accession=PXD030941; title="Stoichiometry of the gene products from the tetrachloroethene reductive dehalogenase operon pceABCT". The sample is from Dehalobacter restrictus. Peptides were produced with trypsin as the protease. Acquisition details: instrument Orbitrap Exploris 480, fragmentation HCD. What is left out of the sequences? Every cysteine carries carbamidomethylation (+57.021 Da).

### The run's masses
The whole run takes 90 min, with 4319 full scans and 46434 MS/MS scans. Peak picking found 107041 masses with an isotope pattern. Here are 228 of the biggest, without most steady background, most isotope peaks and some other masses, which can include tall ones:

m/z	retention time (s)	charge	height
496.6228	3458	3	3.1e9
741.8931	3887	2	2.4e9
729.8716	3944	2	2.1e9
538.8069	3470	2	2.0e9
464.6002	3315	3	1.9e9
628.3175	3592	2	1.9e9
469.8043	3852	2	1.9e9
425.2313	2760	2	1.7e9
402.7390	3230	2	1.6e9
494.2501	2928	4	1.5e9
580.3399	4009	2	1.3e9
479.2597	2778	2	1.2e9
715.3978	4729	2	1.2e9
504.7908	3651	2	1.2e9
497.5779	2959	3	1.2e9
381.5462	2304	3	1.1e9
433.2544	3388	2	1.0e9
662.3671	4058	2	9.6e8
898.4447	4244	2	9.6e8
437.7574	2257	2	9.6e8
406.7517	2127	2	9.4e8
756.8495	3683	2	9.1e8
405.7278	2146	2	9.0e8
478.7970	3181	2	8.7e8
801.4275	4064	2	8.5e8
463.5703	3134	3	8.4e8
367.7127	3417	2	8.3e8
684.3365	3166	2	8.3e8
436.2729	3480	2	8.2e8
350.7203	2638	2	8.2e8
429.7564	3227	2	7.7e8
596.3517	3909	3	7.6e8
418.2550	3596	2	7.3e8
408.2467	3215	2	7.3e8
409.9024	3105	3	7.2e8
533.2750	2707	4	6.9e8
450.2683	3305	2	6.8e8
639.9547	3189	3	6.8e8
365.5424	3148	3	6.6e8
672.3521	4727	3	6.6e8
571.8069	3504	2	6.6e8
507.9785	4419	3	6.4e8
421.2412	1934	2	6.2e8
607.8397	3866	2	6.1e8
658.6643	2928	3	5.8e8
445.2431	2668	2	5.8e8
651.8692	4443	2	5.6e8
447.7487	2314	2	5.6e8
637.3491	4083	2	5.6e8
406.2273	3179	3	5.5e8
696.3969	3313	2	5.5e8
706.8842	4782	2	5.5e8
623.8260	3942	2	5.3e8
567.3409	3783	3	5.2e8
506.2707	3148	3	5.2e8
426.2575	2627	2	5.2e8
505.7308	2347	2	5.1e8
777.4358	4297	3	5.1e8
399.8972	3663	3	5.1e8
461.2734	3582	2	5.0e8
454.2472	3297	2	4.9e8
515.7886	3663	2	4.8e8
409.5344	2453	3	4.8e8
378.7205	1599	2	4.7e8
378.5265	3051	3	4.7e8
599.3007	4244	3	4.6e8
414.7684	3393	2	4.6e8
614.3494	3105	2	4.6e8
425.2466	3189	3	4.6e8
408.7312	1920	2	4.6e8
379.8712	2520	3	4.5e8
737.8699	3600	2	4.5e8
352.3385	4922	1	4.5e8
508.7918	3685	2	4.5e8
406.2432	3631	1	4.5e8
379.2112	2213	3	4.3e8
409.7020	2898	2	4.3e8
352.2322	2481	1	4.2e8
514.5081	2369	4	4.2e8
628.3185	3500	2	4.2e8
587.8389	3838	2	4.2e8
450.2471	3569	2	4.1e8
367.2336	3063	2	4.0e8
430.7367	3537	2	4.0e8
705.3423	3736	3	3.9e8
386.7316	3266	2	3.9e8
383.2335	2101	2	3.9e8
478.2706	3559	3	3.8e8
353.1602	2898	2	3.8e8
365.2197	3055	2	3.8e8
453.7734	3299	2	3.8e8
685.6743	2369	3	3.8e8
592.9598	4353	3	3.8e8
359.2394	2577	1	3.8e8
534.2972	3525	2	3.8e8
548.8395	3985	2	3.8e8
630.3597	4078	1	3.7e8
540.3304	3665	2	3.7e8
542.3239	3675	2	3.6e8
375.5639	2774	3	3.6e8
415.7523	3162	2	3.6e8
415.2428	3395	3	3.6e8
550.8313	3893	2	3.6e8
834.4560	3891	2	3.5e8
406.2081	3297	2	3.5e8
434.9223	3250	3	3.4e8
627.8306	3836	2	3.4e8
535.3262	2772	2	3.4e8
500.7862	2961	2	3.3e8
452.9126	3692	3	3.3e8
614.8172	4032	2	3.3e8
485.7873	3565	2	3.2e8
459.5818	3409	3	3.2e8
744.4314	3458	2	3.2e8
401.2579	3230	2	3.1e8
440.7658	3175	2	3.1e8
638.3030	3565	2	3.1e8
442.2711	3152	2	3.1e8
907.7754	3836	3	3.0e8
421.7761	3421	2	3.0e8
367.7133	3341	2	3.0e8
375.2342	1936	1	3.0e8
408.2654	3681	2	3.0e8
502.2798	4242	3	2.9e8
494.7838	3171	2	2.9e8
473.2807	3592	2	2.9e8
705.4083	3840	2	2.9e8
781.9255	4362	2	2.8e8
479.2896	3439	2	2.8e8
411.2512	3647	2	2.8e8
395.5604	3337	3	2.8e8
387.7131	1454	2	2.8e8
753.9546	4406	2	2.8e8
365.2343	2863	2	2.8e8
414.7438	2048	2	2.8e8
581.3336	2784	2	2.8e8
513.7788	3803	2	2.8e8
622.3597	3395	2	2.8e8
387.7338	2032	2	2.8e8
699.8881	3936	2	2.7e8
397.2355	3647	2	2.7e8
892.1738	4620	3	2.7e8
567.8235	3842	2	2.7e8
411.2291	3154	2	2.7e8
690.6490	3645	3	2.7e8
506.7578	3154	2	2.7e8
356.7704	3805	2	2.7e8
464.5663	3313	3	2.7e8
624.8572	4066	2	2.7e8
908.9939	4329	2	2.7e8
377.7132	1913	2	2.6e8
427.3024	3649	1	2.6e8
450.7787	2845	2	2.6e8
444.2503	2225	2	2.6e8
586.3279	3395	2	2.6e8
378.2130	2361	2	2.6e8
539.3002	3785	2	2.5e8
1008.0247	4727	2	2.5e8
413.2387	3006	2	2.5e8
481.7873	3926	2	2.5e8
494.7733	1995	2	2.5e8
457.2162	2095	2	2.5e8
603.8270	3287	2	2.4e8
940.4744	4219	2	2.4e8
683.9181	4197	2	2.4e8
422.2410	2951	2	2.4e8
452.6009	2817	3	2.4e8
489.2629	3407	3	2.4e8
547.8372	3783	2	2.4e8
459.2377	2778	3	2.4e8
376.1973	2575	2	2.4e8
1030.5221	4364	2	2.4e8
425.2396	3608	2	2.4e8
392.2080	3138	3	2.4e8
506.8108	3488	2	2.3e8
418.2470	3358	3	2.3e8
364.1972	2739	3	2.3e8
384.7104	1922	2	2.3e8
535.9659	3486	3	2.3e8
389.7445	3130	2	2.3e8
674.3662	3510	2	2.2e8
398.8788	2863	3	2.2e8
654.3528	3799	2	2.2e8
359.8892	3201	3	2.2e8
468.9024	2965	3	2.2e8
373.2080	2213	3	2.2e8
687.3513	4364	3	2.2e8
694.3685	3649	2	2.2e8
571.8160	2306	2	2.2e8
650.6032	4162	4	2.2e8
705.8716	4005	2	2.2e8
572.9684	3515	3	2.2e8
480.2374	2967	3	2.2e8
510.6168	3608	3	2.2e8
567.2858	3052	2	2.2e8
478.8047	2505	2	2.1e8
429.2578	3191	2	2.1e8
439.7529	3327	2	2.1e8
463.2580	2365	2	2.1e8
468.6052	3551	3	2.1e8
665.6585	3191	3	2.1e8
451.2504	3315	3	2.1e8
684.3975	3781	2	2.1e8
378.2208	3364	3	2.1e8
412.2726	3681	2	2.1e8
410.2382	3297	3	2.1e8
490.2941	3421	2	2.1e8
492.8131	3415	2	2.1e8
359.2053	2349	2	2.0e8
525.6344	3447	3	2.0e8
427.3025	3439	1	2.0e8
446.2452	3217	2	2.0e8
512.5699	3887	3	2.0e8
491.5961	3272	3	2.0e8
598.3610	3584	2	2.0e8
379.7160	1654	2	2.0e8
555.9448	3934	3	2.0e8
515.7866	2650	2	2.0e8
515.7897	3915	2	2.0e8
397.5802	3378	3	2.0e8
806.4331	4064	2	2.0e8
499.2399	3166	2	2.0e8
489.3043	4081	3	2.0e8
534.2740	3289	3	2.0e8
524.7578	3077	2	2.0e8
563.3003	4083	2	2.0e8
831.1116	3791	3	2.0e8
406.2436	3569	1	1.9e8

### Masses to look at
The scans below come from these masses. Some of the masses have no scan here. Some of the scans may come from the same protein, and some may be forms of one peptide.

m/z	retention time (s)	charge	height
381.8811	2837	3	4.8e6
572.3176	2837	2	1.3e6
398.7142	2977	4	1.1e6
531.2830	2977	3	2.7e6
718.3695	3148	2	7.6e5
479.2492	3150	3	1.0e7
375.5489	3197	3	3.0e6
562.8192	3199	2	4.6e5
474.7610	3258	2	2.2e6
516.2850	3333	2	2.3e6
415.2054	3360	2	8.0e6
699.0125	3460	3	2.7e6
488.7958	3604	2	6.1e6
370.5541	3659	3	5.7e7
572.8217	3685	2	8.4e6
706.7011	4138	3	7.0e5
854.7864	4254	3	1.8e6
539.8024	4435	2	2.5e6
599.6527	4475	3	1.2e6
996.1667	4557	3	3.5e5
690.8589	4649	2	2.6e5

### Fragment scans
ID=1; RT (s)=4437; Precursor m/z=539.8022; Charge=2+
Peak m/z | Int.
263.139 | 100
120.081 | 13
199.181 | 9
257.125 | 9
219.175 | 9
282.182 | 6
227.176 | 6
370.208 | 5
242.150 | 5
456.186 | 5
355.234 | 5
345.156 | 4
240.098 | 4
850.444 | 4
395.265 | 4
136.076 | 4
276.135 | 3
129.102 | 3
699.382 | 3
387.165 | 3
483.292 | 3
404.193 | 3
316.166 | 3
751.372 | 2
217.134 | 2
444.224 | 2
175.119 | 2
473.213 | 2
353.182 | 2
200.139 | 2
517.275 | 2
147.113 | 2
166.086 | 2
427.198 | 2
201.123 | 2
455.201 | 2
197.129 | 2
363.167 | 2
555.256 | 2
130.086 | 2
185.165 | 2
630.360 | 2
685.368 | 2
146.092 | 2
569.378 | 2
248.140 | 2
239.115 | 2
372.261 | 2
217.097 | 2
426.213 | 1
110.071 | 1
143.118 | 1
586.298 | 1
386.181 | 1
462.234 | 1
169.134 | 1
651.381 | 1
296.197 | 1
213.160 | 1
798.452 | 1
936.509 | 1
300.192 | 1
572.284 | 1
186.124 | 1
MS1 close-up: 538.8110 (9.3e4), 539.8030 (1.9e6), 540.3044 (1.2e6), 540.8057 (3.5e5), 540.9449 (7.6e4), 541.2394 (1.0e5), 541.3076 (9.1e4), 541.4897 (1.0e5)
Ranked matches: unidentified

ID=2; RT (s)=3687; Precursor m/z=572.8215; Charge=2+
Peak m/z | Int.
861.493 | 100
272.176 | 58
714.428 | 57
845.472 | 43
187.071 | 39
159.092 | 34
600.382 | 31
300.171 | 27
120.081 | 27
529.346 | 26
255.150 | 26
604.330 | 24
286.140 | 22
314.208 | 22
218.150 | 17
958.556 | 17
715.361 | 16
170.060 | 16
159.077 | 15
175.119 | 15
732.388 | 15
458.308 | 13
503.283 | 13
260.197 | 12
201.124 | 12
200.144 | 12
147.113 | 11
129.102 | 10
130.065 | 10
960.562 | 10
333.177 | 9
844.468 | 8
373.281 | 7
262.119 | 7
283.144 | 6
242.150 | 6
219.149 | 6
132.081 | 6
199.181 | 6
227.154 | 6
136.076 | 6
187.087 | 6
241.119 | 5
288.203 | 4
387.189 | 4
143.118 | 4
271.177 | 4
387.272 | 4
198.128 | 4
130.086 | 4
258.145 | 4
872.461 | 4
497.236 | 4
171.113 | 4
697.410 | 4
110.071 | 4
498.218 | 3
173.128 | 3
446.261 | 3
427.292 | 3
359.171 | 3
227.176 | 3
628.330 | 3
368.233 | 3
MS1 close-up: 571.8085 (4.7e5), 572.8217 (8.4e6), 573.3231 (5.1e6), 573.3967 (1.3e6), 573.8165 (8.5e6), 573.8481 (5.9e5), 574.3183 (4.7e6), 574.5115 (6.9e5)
Ranked matches: {"WLIQTGLDAK": "secure"}
Peaks accounted for: 129.102 y1-H2O | 130.086 y1-NH3 | 147.113 y1 | 159.092 imm. W | 201.124 y2-NH3 | 218.150 y2 | 272.176 a2 | 286.140 int(GLD) | 300.171 b2 | 333.177 y3 | 387.189 int(TGLD) | 446.261 y4 | 503.283 y5 | 604.330 y6 | 715.361 y7-NH3 | 732.388 y7 | 845.472 y8 | 958.556 y9

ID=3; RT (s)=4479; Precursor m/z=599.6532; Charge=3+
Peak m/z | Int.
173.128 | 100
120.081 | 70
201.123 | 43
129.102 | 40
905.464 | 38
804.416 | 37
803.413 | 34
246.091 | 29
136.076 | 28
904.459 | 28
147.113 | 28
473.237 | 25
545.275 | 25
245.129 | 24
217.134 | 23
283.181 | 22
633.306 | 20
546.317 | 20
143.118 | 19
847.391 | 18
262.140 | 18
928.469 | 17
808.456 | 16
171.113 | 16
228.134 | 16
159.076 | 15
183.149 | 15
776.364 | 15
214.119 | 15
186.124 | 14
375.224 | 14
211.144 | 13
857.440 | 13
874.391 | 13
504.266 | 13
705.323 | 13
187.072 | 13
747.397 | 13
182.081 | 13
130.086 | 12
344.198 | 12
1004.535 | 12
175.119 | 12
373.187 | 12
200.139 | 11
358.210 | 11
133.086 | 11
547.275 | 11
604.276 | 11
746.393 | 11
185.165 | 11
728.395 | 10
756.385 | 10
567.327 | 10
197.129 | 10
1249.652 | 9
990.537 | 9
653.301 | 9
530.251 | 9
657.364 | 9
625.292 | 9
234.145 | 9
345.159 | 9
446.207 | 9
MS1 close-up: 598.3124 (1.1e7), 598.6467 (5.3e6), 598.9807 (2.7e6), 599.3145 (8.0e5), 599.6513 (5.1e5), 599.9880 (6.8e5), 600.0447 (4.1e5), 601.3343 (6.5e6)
Ranked matches: {"DAVQASALLAEAALYYK": "secure"}
Peaks accounted for: 129.102 y1-H2O | 130.086 y1-NH3 | 136.076 imm. Y | 147.113 y1 | 159.076 a2 | 187.072 b2 | 473.237 y3 | 625.292 b7-H2O | 657.364 y5 | 728.395 y6 | 747.397 y14-H2O 2+ | 756.385 b8 | 857.440 y7 | 928.469 y8

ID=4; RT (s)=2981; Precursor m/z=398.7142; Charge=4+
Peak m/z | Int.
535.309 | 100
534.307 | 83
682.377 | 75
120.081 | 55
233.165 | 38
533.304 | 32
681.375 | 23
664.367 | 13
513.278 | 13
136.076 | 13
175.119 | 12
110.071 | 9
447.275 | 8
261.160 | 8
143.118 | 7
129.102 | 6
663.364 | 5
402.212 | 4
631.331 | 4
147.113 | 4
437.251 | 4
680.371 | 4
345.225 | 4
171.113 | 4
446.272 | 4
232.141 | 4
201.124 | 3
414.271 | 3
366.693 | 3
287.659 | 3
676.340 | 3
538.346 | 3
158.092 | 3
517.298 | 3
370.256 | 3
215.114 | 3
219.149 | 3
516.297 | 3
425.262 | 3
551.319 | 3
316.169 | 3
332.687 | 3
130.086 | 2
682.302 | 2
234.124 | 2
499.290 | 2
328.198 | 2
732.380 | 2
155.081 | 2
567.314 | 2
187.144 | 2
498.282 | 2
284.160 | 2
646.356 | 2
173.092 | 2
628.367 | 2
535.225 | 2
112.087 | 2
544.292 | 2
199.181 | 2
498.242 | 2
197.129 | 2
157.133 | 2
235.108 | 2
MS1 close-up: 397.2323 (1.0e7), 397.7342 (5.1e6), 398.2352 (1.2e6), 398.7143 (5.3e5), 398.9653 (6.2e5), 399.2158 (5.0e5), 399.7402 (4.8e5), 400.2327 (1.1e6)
Ranked matches: {"RLGADYLATGHYVR": "probable"}
Peaks accounted for: 110.071 imm. H | 112.087 imm. R-NH3 | 136.076 imm. Y | 158.092 y1-NH3 | 175.119 y1 | 287.659 y4 2+ | 316.169 y5 2+ | 366.693 y6 2+ | 402.212 y7 2+ | 437.251 y3 | 513.278 b5 | 631.331 y5 | 676.340 b6 | 732.380 y6

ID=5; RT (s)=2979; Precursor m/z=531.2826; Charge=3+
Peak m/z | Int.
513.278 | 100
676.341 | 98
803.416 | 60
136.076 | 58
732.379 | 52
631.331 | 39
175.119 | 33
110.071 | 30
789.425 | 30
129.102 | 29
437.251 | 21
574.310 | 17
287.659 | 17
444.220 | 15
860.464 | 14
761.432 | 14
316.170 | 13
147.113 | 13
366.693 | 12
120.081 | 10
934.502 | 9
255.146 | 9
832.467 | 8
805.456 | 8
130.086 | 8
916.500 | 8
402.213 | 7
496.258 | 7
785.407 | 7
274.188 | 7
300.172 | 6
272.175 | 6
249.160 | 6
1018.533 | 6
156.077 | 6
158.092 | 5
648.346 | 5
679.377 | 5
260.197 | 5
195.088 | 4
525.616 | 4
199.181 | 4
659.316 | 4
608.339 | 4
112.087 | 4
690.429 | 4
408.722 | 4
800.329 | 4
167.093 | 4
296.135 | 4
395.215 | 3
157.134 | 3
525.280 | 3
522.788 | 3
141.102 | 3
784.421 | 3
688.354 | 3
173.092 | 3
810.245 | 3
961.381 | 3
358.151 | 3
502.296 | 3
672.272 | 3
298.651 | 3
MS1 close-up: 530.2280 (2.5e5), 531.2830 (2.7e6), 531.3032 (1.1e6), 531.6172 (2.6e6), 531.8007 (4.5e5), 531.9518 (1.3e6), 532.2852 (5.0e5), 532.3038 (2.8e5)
Same neutral mass as scan 4, at another charge and at about the same time. The peaks in common include scan 4's y1, y3, y4 2+, y5, y5 2+, y6, y6 2+ and y7 2+.
Ranked matches: {"RLGADYLATGHYVR": "secure"}
Peaks accounted for: 110.071 imm. H | 112.087 imm. R-NH3 | 136.076 imm. Y | 158.092 y1-NH3 | 167.093 int(GH-CO) | 173.092 int(AT) | 175.119 y1 | 195.088 int(GH) | 274.188 y2 | 287.659 y4 2+ | 296.135 int(TGH) | 316.170 y5 2+ | 358.151 int(GHY) | 366.693 y6 2+ | 395.215 b7 2+ | 402.213 y7 2+ | 437.251 y3 | 513.278 b5 | 525.280 precursor-H2O 3+ | 525.616 precursor-H2O 3+ isotope | 574.310 y4 | 631.331 y5 | 648.346 a6 | 659.316 b6-NH3 | 676.341 b6 | 732.379 y6 | 761.432 a7 | 785.407 y7-H2O | 789.425 b7 | 803.416 y7 | 832.467 a8 | 860.464 b8 | 916.500 y8 | 1018.533 b10

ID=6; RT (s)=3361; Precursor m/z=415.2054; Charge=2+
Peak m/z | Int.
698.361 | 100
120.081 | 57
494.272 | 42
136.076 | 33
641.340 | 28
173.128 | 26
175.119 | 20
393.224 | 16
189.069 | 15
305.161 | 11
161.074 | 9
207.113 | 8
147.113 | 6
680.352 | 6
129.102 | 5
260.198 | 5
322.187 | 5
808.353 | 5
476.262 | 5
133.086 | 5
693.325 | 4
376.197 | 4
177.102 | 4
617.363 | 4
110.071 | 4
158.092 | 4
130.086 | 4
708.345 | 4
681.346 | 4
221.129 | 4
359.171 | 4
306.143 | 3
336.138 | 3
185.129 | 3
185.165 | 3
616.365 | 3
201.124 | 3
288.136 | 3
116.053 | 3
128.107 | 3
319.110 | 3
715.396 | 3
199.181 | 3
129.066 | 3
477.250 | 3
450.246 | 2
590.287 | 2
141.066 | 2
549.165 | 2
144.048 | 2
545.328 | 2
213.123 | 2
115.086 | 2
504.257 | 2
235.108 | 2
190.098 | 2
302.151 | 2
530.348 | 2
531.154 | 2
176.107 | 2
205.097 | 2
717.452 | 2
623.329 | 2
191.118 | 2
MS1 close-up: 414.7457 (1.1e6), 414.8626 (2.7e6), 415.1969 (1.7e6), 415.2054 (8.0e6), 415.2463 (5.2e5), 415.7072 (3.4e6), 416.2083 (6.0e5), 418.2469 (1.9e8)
Ranked matches: {"MGFTAFR": "secure"}
Peaks accounted for: 120.081 imm. F | 158.092 y1-NH3 | 161.074 a2 | 175.119 y1 | 177.102 int(GF-CO) | 189.069 b2 | 205.097 int(GF) | 288.136 int(GFT-H2O) | 305.161 y2-NH3 | 306.143 int(GFT) | 322.187 y2 | 336.138 b3 | 376.197 y3-NH3 | 393.224 y3 | 476.262 y4-H2O | 477.250 y4-NH3 | 494.272 y4 | 623.329 y5-H2O | 641.340 y5 | 680.352 y6-H2O | 698.361 y6

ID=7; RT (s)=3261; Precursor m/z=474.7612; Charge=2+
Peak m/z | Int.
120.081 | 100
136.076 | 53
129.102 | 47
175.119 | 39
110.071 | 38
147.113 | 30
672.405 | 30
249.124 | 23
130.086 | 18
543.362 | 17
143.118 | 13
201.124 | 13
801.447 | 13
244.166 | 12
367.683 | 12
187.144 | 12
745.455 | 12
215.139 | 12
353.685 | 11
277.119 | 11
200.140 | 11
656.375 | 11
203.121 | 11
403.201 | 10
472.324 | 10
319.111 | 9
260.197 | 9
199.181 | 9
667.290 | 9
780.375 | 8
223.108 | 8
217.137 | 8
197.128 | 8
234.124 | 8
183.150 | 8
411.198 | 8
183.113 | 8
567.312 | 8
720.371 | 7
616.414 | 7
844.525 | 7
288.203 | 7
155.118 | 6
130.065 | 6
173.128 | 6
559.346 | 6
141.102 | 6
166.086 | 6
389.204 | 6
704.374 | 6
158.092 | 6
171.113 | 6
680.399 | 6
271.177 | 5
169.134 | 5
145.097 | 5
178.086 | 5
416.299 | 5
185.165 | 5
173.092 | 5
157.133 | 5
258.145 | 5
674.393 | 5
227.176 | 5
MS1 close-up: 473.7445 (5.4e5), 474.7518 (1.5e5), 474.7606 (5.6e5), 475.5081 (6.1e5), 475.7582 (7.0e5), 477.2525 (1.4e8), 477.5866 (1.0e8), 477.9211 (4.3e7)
Ranked matches: {"FEEAAILR": "secure"}
Peaks accounted for: 120.081 imm. F | 158.092 y1-NH3 | 175.119 y1 | 249.124 a2 | 271.177 y2-NH3 | 277.119 b2 | 288.203 y2 | 472.324 y4 | 543.362 y5 | 672.405 y6 | 801.447 y7

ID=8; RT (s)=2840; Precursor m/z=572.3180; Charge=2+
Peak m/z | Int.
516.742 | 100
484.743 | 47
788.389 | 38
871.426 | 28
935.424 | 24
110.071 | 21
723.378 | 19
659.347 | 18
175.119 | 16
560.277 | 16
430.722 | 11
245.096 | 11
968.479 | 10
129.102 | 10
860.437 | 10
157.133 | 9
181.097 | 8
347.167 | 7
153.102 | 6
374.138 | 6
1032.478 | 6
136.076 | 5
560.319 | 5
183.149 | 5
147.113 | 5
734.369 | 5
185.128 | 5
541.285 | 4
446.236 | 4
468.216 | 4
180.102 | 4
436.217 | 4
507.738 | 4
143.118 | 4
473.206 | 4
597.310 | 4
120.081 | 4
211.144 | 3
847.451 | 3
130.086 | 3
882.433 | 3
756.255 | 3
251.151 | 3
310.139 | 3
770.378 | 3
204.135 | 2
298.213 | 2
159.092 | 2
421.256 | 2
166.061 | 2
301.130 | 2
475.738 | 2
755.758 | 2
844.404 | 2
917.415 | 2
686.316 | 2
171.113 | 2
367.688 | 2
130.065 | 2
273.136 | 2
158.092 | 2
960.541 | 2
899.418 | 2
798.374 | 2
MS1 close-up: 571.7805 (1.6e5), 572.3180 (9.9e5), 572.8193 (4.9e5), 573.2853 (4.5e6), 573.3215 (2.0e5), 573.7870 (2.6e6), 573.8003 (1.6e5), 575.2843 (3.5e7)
Ranked matches: {"GLIHYTVGQR": "secure"}
Peaks accounted for: 110.071 imm. H | 136.076 imm. Y | 143.118 a2 | 153.102 b2-H2O | 158.092 y1-NH3 | 171.113 b2 | 175.119 y1 | 421.256 b4 | 430.722 y7 2+ | 560.319 y5 | 723.378 y6 | 860.437 y7
Likely co-fragmented peptide: IPM(+15.99)EVNVGDR (2+), giving 211.144 b2 | 347.167 y3 | 446.236 y4 | 560.277 y5 | 659.347 y6 | 788.389 y7 | 935.424 y8 | 1032.478 y9

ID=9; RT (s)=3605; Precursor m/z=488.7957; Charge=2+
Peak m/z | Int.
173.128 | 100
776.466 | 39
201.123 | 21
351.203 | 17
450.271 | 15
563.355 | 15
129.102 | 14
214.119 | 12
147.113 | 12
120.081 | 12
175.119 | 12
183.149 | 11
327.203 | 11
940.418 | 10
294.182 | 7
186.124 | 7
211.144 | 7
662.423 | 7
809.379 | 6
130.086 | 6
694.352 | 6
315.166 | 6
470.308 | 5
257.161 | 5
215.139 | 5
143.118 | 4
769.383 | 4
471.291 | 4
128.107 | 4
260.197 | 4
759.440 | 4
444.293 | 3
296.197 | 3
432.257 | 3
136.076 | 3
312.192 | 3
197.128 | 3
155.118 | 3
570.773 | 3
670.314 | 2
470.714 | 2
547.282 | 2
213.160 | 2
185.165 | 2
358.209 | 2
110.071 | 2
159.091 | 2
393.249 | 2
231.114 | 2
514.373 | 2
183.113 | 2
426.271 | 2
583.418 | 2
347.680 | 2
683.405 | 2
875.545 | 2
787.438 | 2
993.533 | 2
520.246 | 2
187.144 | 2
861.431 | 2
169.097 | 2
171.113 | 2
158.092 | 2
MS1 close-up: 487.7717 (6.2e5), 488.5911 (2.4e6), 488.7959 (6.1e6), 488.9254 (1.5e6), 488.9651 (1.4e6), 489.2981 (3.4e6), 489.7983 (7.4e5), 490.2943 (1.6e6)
Ranked matches: {"TVNVLVGFK": "secure"}
Peaks accounted for: 120.081 imm. F | 129.102 y1-H2O | 130.086 y1-NH3 | 147.113 y1 | 173.128 a2 | 183.113 b2-H2O | 185.165 int(VL-CO) | 186.124 int(VN-CO) | 201.123 b2 | 213.160 int(VL) | 214.119 int(VN) | 294.182 y2 | 315.166 b3 | 327.203 int(NVL) | 351.203 y3 | 426.271 int(VNVL) | 450.271 y4 | 563.355 y5 | 662.423 y6 | 683.405 b7 | 759.440 y7-NH3 | 776.466 y7

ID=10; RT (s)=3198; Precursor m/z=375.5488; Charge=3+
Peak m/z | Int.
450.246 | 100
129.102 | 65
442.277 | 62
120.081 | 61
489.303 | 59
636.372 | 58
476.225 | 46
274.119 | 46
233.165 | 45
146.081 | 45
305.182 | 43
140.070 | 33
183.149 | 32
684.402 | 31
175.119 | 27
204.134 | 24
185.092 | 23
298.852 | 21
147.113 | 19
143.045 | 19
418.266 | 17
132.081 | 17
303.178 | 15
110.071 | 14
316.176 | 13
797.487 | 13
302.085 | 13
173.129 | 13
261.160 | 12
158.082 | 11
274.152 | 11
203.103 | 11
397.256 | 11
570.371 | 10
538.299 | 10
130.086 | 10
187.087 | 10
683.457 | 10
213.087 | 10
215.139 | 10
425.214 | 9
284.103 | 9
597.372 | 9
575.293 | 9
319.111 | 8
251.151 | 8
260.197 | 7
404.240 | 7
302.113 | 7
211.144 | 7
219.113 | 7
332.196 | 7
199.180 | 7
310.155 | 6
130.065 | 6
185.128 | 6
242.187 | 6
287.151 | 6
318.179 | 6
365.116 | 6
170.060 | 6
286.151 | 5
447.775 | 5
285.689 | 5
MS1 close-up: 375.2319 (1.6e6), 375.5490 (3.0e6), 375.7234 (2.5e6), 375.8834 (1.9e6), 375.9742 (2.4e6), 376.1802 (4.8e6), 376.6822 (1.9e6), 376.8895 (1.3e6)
Ranked matches: {"ETPLSSIHLK": "probable"}
Peaks accounted for: 110.071 imm. H | 129.102 y1-H2O | 130.086 y1-NH3 | 147.113 y1 | 203.103 a2 | 213.087 b2-H2O | 242.187 y2-H2O | 260.197 y2 | 298.852 y8 3+ | 397.256 y3 | 447.775 y8 2+ | 597.372 y5 | 684.402 y6 | 797.487 y7
Likely co-fragmented peptide: FRGDVEILKPGLR (4+), giving 175.119 y1 | 442.277 y4 | 476.225 b4 | 570.371 y5 | 575.293 b5 | 683.457 y6

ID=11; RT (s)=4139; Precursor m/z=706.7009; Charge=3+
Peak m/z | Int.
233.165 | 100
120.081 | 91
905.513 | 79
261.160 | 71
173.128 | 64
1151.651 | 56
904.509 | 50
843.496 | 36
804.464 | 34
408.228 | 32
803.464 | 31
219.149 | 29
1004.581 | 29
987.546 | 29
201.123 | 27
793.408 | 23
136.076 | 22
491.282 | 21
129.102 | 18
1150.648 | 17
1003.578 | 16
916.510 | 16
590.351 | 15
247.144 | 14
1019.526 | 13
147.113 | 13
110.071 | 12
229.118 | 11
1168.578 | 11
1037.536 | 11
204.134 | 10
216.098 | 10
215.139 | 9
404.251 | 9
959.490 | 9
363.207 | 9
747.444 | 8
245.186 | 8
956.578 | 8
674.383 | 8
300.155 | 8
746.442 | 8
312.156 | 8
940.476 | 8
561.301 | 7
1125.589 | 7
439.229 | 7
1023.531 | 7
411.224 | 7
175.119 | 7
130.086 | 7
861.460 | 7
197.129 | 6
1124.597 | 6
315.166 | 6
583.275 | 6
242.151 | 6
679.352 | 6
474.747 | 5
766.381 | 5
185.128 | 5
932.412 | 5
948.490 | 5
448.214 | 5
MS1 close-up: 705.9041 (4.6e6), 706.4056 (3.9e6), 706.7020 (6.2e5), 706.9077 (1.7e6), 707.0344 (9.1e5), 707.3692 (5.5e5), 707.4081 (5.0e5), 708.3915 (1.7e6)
Ranked matches: {"SLSQEQIAHALFPLGDYTK": "probable"}
Peaks accounted for: 110.071 imm. H | 120.081 imm. F | 129.102 y1-H2O | 130.086 y1-NH3 | 136.076 imm. Y | 147.113 y1 | 173.128 a2 | 201.123 b2 | 411.224 y3 | 583.275 y5 | 793.408 y7 | 940.476 y8 | 959.490 y17 2+ | 1124.597 y10

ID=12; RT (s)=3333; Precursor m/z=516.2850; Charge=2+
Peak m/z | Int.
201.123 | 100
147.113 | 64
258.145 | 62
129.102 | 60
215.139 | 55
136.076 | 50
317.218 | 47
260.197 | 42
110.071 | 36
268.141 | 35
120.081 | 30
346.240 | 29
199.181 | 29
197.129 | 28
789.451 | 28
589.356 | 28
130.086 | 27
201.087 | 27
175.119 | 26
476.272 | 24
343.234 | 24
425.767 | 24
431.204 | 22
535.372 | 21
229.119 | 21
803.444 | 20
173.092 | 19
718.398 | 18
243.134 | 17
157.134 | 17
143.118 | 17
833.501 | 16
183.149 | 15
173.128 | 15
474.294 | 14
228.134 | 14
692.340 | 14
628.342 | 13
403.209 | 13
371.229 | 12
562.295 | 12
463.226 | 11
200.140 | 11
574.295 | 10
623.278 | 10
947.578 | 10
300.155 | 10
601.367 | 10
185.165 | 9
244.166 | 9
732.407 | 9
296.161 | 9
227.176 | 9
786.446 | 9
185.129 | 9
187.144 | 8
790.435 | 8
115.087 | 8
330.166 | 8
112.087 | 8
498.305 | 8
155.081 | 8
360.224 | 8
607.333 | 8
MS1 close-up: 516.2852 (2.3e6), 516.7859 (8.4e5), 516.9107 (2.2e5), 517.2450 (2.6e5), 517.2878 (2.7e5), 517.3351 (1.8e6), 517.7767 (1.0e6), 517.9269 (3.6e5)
Ranked matches: {"ELAEITDLK": "secure"}
Peaks accounted for: 129.102 y1-H2O | 130.086 y1-NH3 | 147.113 y1 | 215.139 a2 | 243.134 b2 | 260.197 y2 | 296.161 b3-H2O | 330.166 int(ITD) | 476.272 y4 | 589.356 y5 | 718.398 y6

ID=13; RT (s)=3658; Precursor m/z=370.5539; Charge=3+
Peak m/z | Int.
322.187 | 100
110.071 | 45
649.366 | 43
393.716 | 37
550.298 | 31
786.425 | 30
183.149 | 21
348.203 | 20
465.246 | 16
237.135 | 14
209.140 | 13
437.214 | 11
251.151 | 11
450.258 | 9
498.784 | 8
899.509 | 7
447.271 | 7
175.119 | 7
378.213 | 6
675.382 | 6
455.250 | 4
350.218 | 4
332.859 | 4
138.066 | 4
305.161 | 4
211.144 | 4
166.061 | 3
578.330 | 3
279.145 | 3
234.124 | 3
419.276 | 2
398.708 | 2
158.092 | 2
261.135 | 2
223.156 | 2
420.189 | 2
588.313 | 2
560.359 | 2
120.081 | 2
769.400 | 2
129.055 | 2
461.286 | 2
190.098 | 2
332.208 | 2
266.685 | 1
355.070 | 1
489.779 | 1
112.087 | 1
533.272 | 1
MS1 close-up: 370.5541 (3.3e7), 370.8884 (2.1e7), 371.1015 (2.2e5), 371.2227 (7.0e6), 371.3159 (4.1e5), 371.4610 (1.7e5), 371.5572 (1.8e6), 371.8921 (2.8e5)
Ranked matches: {"IPLHVLDFR": "secure"}
Peaks accounted for: 110.071 imm. H | 112.087 imm. R-NH3 | 120.081 imm. F | 158.092 y1-NH3 | 175.119 y1 | 183.149 a2 | 209.140 int(HV-CO) | 211.144 b2 | 223.156 int(LH-CO) | 237.135 int(HV) | 251.151 int(LH) | 305.161 y2-NH3 | 322.187 y2 | 332.859 y8 3+ | 348.203 int(PLH) | 350.218 int(LHV) | 393.716 y6 2+ | 420.189 y3-NH3 | 437.214 y3 | 447.271 int(PLHV) | 450.258 y7 2+ | 461.286 b4 | 465.246 int(HVLD) | 489.779 y8-H2O 2+ | 498.784 y8 2+ | 533.272 y4-NH3 | 550.298 y4 | 560.359 b5 | 649.366 y5 | 675.382 int(PLHVLD) | 769.400 y6-NH3 | 786.425 y6 | 899.509 y7

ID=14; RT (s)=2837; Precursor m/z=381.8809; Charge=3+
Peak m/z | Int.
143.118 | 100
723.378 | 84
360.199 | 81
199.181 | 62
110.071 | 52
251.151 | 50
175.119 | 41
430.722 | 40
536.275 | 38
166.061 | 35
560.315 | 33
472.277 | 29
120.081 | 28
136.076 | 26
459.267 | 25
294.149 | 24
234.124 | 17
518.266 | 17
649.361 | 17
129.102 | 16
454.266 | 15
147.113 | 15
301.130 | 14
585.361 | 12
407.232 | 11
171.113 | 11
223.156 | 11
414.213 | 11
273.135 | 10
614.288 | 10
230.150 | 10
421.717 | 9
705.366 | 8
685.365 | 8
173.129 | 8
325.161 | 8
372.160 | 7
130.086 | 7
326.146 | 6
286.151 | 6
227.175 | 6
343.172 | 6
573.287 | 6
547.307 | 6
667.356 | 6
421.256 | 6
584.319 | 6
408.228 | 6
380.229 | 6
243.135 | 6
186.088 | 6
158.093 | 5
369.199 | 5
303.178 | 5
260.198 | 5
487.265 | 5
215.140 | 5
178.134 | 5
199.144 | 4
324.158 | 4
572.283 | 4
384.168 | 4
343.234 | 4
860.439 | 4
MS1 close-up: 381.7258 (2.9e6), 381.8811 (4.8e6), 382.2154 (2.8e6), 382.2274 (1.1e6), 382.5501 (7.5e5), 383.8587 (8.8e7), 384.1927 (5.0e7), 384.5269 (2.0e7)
The same neutral mass as scan 8, in a different charge state and at about the same time. The peaks in common include that scan's b2, b4, y1, y5, y6, y7 and y7 2+.
Ranked matches: {"GLIHYTVGQR": "secure"}
Peaks accounted for: 110.071 imm. H | 136.076 imm. Y | 143.118 a2 | 158.093 y1-NH3 | 171.113 b2 | 175.119 y1 | 186.088 int(GQ) | 199.181 int(LI-CO) | 223.156 int(IH-CO) | 227.175 int(LI) | 251.151 int(IH) | 273.135 int(HY-CO) | 286.151 y2-NH3 | 301.130 int(HY) | 303.178 y2 | 343.172 y3-NH3 | 360.199 y3 | 414.213 int(IHY) | 421.256 b4 | 421.717 y7-H2O 2+ | 430.722 y7 2+ | 459.267 y4 | 487.265 y8 2+ | 560.315 y5 | 584.319 b5 | 667.356 b6-H2O | 685.365 b6 | 705.366 y6-H2O | 723.378 y6 | 860.439 y7

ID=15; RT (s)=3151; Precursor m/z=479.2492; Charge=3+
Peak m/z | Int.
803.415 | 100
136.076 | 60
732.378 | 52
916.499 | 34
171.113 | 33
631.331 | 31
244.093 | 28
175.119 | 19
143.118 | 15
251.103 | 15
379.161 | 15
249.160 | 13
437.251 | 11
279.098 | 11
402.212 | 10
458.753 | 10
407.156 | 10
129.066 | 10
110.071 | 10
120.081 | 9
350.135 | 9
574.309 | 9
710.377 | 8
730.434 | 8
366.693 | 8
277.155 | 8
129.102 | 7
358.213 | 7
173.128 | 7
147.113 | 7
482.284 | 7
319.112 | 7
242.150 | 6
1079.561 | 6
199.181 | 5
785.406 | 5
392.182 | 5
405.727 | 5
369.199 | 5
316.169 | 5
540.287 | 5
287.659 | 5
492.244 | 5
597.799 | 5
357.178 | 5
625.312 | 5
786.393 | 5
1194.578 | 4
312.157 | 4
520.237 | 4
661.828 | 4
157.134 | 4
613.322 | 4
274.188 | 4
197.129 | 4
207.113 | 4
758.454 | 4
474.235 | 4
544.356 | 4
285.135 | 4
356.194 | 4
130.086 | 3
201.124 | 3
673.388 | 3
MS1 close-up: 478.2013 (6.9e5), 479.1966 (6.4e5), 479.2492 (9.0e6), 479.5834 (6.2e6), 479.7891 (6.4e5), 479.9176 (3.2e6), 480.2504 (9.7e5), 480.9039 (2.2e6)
Compared with scan 5, this peptide measures about 156.10 Da lighter. Shared peaks include that scan's y4 2+, y5, y5 2+, y6, y6 2+, y7, y7 2+ and y8. Shifted by that mass: that scan's b5 to 357.178 (b4 here), b6 to 520.237 (b5 here).
Ranked matches: {"LGADYLATGHYVR": "secure"}
Peaks accounted for: 110.071 imm. H | 129.066 int(GA) | 136.076 imm. Y | 143.118 a2 | 171.113 b2 | 175.119 y1 | 242.150 b3 | 244.093 int(GAD) | 249.160 int(YL-CO) | 251.103 int(DY-CO) | 274.188 y2 | 277.155 int(YL) | 279.098 int(DY) | 287.659 y4 2+ | 316.169 y5 2+ | 350.135 int(ADY) | 357.178 b4 | 366.693 y6 2+ | 392.182 int(DYL) | 402.212 y7 2+ | 407.156 int(GADY) | 437.251 y3 | 458.753 y8 2+ | 492.244 a5 | 520.237 b5 | 540.287 y9 2+ | 574.309 y4 | 597.799 y10 2+ | 631.331 y5 | 661.828 y12 2+ | 732.378 y6 | 785.406 y7-H2O | 786.393 y7-NH3 | 803.415 y7 | 916.499 y8 | 1079.561 y9

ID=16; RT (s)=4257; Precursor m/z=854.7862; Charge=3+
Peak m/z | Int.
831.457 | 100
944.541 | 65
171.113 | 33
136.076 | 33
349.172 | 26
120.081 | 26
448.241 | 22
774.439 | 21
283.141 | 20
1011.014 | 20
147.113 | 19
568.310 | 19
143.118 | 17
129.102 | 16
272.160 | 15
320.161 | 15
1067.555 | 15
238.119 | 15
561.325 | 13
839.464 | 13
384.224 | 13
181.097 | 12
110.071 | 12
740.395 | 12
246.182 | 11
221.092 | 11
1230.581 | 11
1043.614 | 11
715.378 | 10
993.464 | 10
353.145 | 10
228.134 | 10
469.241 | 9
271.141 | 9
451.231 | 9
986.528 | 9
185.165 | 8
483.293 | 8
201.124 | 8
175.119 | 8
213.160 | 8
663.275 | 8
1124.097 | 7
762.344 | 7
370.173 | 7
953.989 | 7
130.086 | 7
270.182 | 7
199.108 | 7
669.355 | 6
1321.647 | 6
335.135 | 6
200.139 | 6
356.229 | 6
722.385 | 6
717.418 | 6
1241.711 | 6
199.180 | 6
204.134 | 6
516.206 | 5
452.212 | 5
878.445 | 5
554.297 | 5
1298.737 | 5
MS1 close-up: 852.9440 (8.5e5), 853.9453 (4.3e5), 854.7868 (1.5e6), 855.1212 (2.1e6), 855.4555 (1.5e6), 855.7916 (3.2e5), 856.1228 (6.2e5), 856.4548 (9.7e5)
Ranked matches: {"AVTPGQSVVFYDGPTVLGGGVIVSDK": "secure"}
Peaks accounted for: 120.081 imm. F | 129.102 y1-H2O | 130.086 y1-NH3 | 136.076 imm. Y | 143.118 a2 | 147.113 y1 | 171.113 b2 | 181.097 int(TP-H2O) | 185.165 int(VL-CO) | 199.108 int(TP) | 201.124 int(VT) | 213.160 int(VL) | 228.134 int(LGG) | 270.182 int(VLG) | 271.141 int(GGGV) | 272.160 b3 | 283.141 int(PGQ) | 349.172 y3 | 370.173 int(PGQS) | 448.241 y4 | 469.241 int(PGQSV) | 554.297 b6 | 561.325 y5 | 568.310 int(PGQSVV) | 717.418 y7 | 722.385 b8-H2O | 740.395 b8 | 774.439 y8 | 831.457 y9 | 839.464 b9 | 944.541 y10 | 986.528 b10 | 1043.614 y11 | 1241.711 y13 | 1298.737 y14 | 1321.647 b13

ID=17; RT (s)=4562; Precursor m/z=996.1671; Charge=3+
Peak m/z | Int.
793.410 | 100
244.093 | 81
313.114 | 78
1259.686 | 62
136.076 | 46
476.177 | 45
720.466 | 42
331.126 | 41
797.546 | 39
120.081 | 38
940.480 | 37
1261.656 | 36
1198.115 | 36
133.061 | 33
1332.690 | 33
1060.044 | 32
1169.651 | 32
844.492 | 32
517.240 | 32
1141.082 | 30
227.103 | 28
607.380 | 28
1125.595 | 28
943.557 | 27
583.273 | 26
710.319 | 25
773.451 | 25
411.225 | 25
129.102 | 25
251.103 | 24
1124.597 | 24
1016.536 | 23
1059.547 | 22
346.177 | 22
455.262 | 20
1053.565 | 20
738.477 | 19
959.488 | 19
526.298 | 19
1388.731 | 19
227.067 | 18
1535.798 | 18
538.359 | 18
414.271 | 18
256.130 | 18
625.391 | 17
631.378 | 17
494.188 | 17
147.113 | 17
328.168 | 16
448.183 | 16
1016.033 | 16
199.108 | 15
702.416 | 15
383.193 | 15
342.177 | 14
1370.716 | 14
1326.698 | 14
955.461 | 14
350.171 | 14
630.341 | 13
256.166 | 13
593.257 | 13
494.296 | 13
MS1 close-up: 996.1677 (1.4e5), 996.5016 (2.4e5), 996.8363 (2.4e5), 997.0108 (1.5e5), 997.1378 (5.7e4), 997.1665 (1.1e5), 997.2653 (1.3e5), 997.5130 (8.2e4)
Against scan 11, the neutral mass is about 868.40 Da heavier. The peaks in common include scan 11's y1, y3, y5, y7, y8, y10 and y17 2+.
Ranked matches: {"DQSYVLYSLSQEQIAHALFPLGDYTK": "secure"}
Peaks accounted for: 120.081 imm. F | 129.102 y1-H2O | 136.076 imm. Y | 147.113 y1 | 227.067 b2-NH3 | 244.093 b2 | 251.103 int(SY) | 313.114 b3-H2O | 331.126 b3 | 350.171 int(SYV) | 383.193 int(PLGD) | 411.225 y3 | 476.177 b4-H2O | 494.188 b4 | 583.273 y5 | 593.257 b5 | 793.410 y7 | 940.480 y8 | 959.488 y17 2+ | 1016.033 y18 2+ | 1016.536 y18 2+ isotope | 1053.565 y9 | 1059.547 y19 2+ | 1060.044 y19 2+ isotope | 1124.597 y10 | 1125.595 y10 isotope | 1141.082 y20 2+ | 1261.656 y11 | 1332.690 y12

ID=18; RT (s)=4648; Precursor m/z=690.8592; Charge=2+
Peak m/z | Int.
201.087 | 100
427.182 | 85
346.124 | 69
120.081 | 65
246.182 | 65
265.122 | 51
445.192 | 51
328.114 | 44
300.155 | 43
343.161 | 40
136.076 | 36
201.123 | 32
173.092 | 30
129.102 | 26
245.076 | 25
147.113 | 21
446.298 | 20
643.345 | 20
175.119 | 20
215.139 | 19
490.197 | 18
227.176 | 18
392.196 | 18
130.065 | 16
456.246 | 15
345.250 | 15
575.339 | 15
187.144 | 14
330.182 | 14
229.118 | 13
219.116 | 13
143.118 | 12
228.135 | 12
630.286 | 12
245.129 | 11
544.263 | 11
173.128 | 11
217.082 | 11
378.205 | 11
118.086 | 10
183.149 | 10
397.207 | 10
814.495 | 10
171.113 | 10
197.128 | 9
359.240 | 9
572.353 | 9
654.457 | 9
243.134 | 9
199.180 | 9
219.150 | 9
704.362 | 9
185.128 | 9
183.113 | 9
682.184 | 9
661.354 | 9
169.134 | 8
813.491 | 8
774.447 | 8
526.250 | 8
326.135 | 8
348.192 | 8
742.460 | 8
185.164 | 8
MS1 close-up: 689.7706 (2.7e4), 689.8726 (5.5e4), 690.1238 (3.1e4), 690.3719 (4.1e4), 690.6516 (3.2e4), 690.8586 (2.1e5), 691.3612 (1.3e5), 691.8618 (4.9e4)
Ranked matches: {"AEVFTLINDLM(+15.99)V": "probable"}
Peaks accounted for: 118.086 y1 | 120.081 imm. F | 173.092 a2 | 201.087 b2 | 201.123 y2-CH4SO | 265.122 y2 | 300.155 b3 | 330.182 int(VFT-H2O) | 343.161 int(IND) | 348.192 int(VFT) | 378.205 y3 | 456.246 int(LIND) | 490.197 int(NDLM(+15.99)) | 643.345 b6-H2O | 661.354 b6 | 774.447 b7

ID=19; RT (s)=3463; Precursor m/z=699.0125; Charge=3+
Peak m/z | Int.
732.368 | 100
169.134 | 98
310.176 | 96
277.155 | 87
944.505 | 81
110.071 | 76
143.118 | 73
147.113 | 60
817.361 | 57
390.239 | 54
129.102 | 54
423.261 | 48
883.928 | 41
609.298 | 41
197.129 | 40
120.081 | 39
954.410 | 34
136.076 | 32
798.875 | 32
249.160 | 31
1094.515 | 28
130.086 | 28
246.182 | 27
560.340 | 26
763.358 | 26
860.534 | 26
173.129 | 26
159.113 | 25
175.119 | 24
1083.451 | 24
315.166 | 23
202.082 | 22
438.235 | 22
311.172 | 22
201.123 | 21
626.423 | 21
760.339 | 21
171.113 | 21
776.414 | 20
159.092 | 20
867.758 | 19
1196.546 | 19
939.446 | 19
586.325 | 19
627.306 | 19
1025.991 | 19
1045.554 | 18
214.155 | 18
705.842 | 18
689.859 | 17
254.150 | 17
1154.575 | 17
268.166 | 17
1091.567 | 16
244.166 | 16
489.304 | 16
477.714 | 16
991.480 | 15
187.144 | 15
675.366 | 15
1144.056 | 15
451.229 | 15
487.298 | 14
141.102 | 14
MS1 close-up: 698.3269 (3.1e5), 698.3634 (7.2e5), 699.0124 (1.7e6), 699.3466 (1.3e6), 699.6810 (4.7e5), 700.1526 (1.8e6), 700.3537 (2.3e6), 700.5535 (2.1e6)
Ranked matches: {"VTQGLADTILEHGPEACQR": "secure"}
Peaks accounted for: 110.071 imm. H | 173.129 a2 | 175.119 y1 | 201.123 b2 | 311.172 b3-H2O | 477.714 y8 2+ | 705.842 y12 2+ | 760.339 y6 | 763.358 y13 2+ | 798.875 y14 2+ | 817.361 y7 | 883.928 y16 2+ | 939.446 y17-NH3 2+ | 1196.546 y10

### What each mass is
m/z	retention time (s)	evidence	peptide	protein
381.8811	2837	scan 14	GLIHYTVGQR	mnmA
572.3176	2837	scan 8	GLIHYTVGQR	mnmA
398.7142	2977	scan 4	RLGADYLATGHYVR	mnmA
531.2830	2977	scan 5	RLGADYLATGHYVR	mnmA
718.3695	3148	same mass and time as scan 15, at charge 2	LGADYLATGHYVR	mnmA
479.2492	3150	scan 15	LGADYLATGHYVR	mnmA
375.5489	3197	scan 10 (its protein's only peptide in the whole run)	ETPLSSIHLK	ubiX (rests on one peptide)
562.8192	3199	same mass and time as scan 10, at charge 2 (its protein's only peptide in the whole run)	ETPLSSIHLK	ubiX (rests on one peptide)
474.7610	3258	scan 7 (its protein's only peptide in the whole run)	FEEAAILR	DNA helicase UvrBC (A0A857DFX6) (rests on one peptide)
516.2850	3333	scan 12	ELAEITDLK	Phosphoglucomutase (A0A857DM12)
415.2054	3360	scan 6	MGFTAFR	Phosphoglucomutase (A0A857DM12)
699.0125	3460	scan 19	VTQGLADTILEHGPEACQR	Phosphoglucomutase (A0A857DM12)
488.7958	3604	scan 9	TVNVLVGFK	Phosphoglucomutase (A0A857DM12)
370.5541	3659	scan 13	IPLHVLDFR	mnmA
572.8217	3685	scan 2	WLIQTGLDAK	mnmA
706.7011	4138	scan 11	SLSQEQIAHALFPLGDYTK	mnmA
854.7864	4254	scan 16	AVTPGQSVVFYDGPTVLGGGVIVSDK	mnmA
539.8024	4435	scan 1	unlabelled	-
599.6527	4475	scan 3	DAVQASALLAEAALYYK	Phosphoglucomutase (A0A857DM12)
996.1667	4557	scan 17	DQSYVLYSLSQEQIAHALFPLGDYTK	mnmA
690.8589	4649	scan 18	AEVFTLINDLM(+15.99)V	Phosphoglucomutase (A0A857DM12)

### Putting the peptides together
- Scans 2, 4, 5, 8, 11, 13, 14, 15, 16 and 17: 8 peptides of tRNA-specific 2-thiouridylase MnmA (mnmA, A0A857DGC0). These scans cover residues 53-61, 103-116, 126-135, 137-162, 223-232 and 319-344 of its 355 residues.
- Scans 3, 6, 9, 12, 18 and 19: 6 peptides of Phosphoglucomutase (GQ588_13810, A0A857DM12). These scans cover residues 27-35, 71-89, 256-262, 377-385, 422-438 and 571-582 of its 582 residues.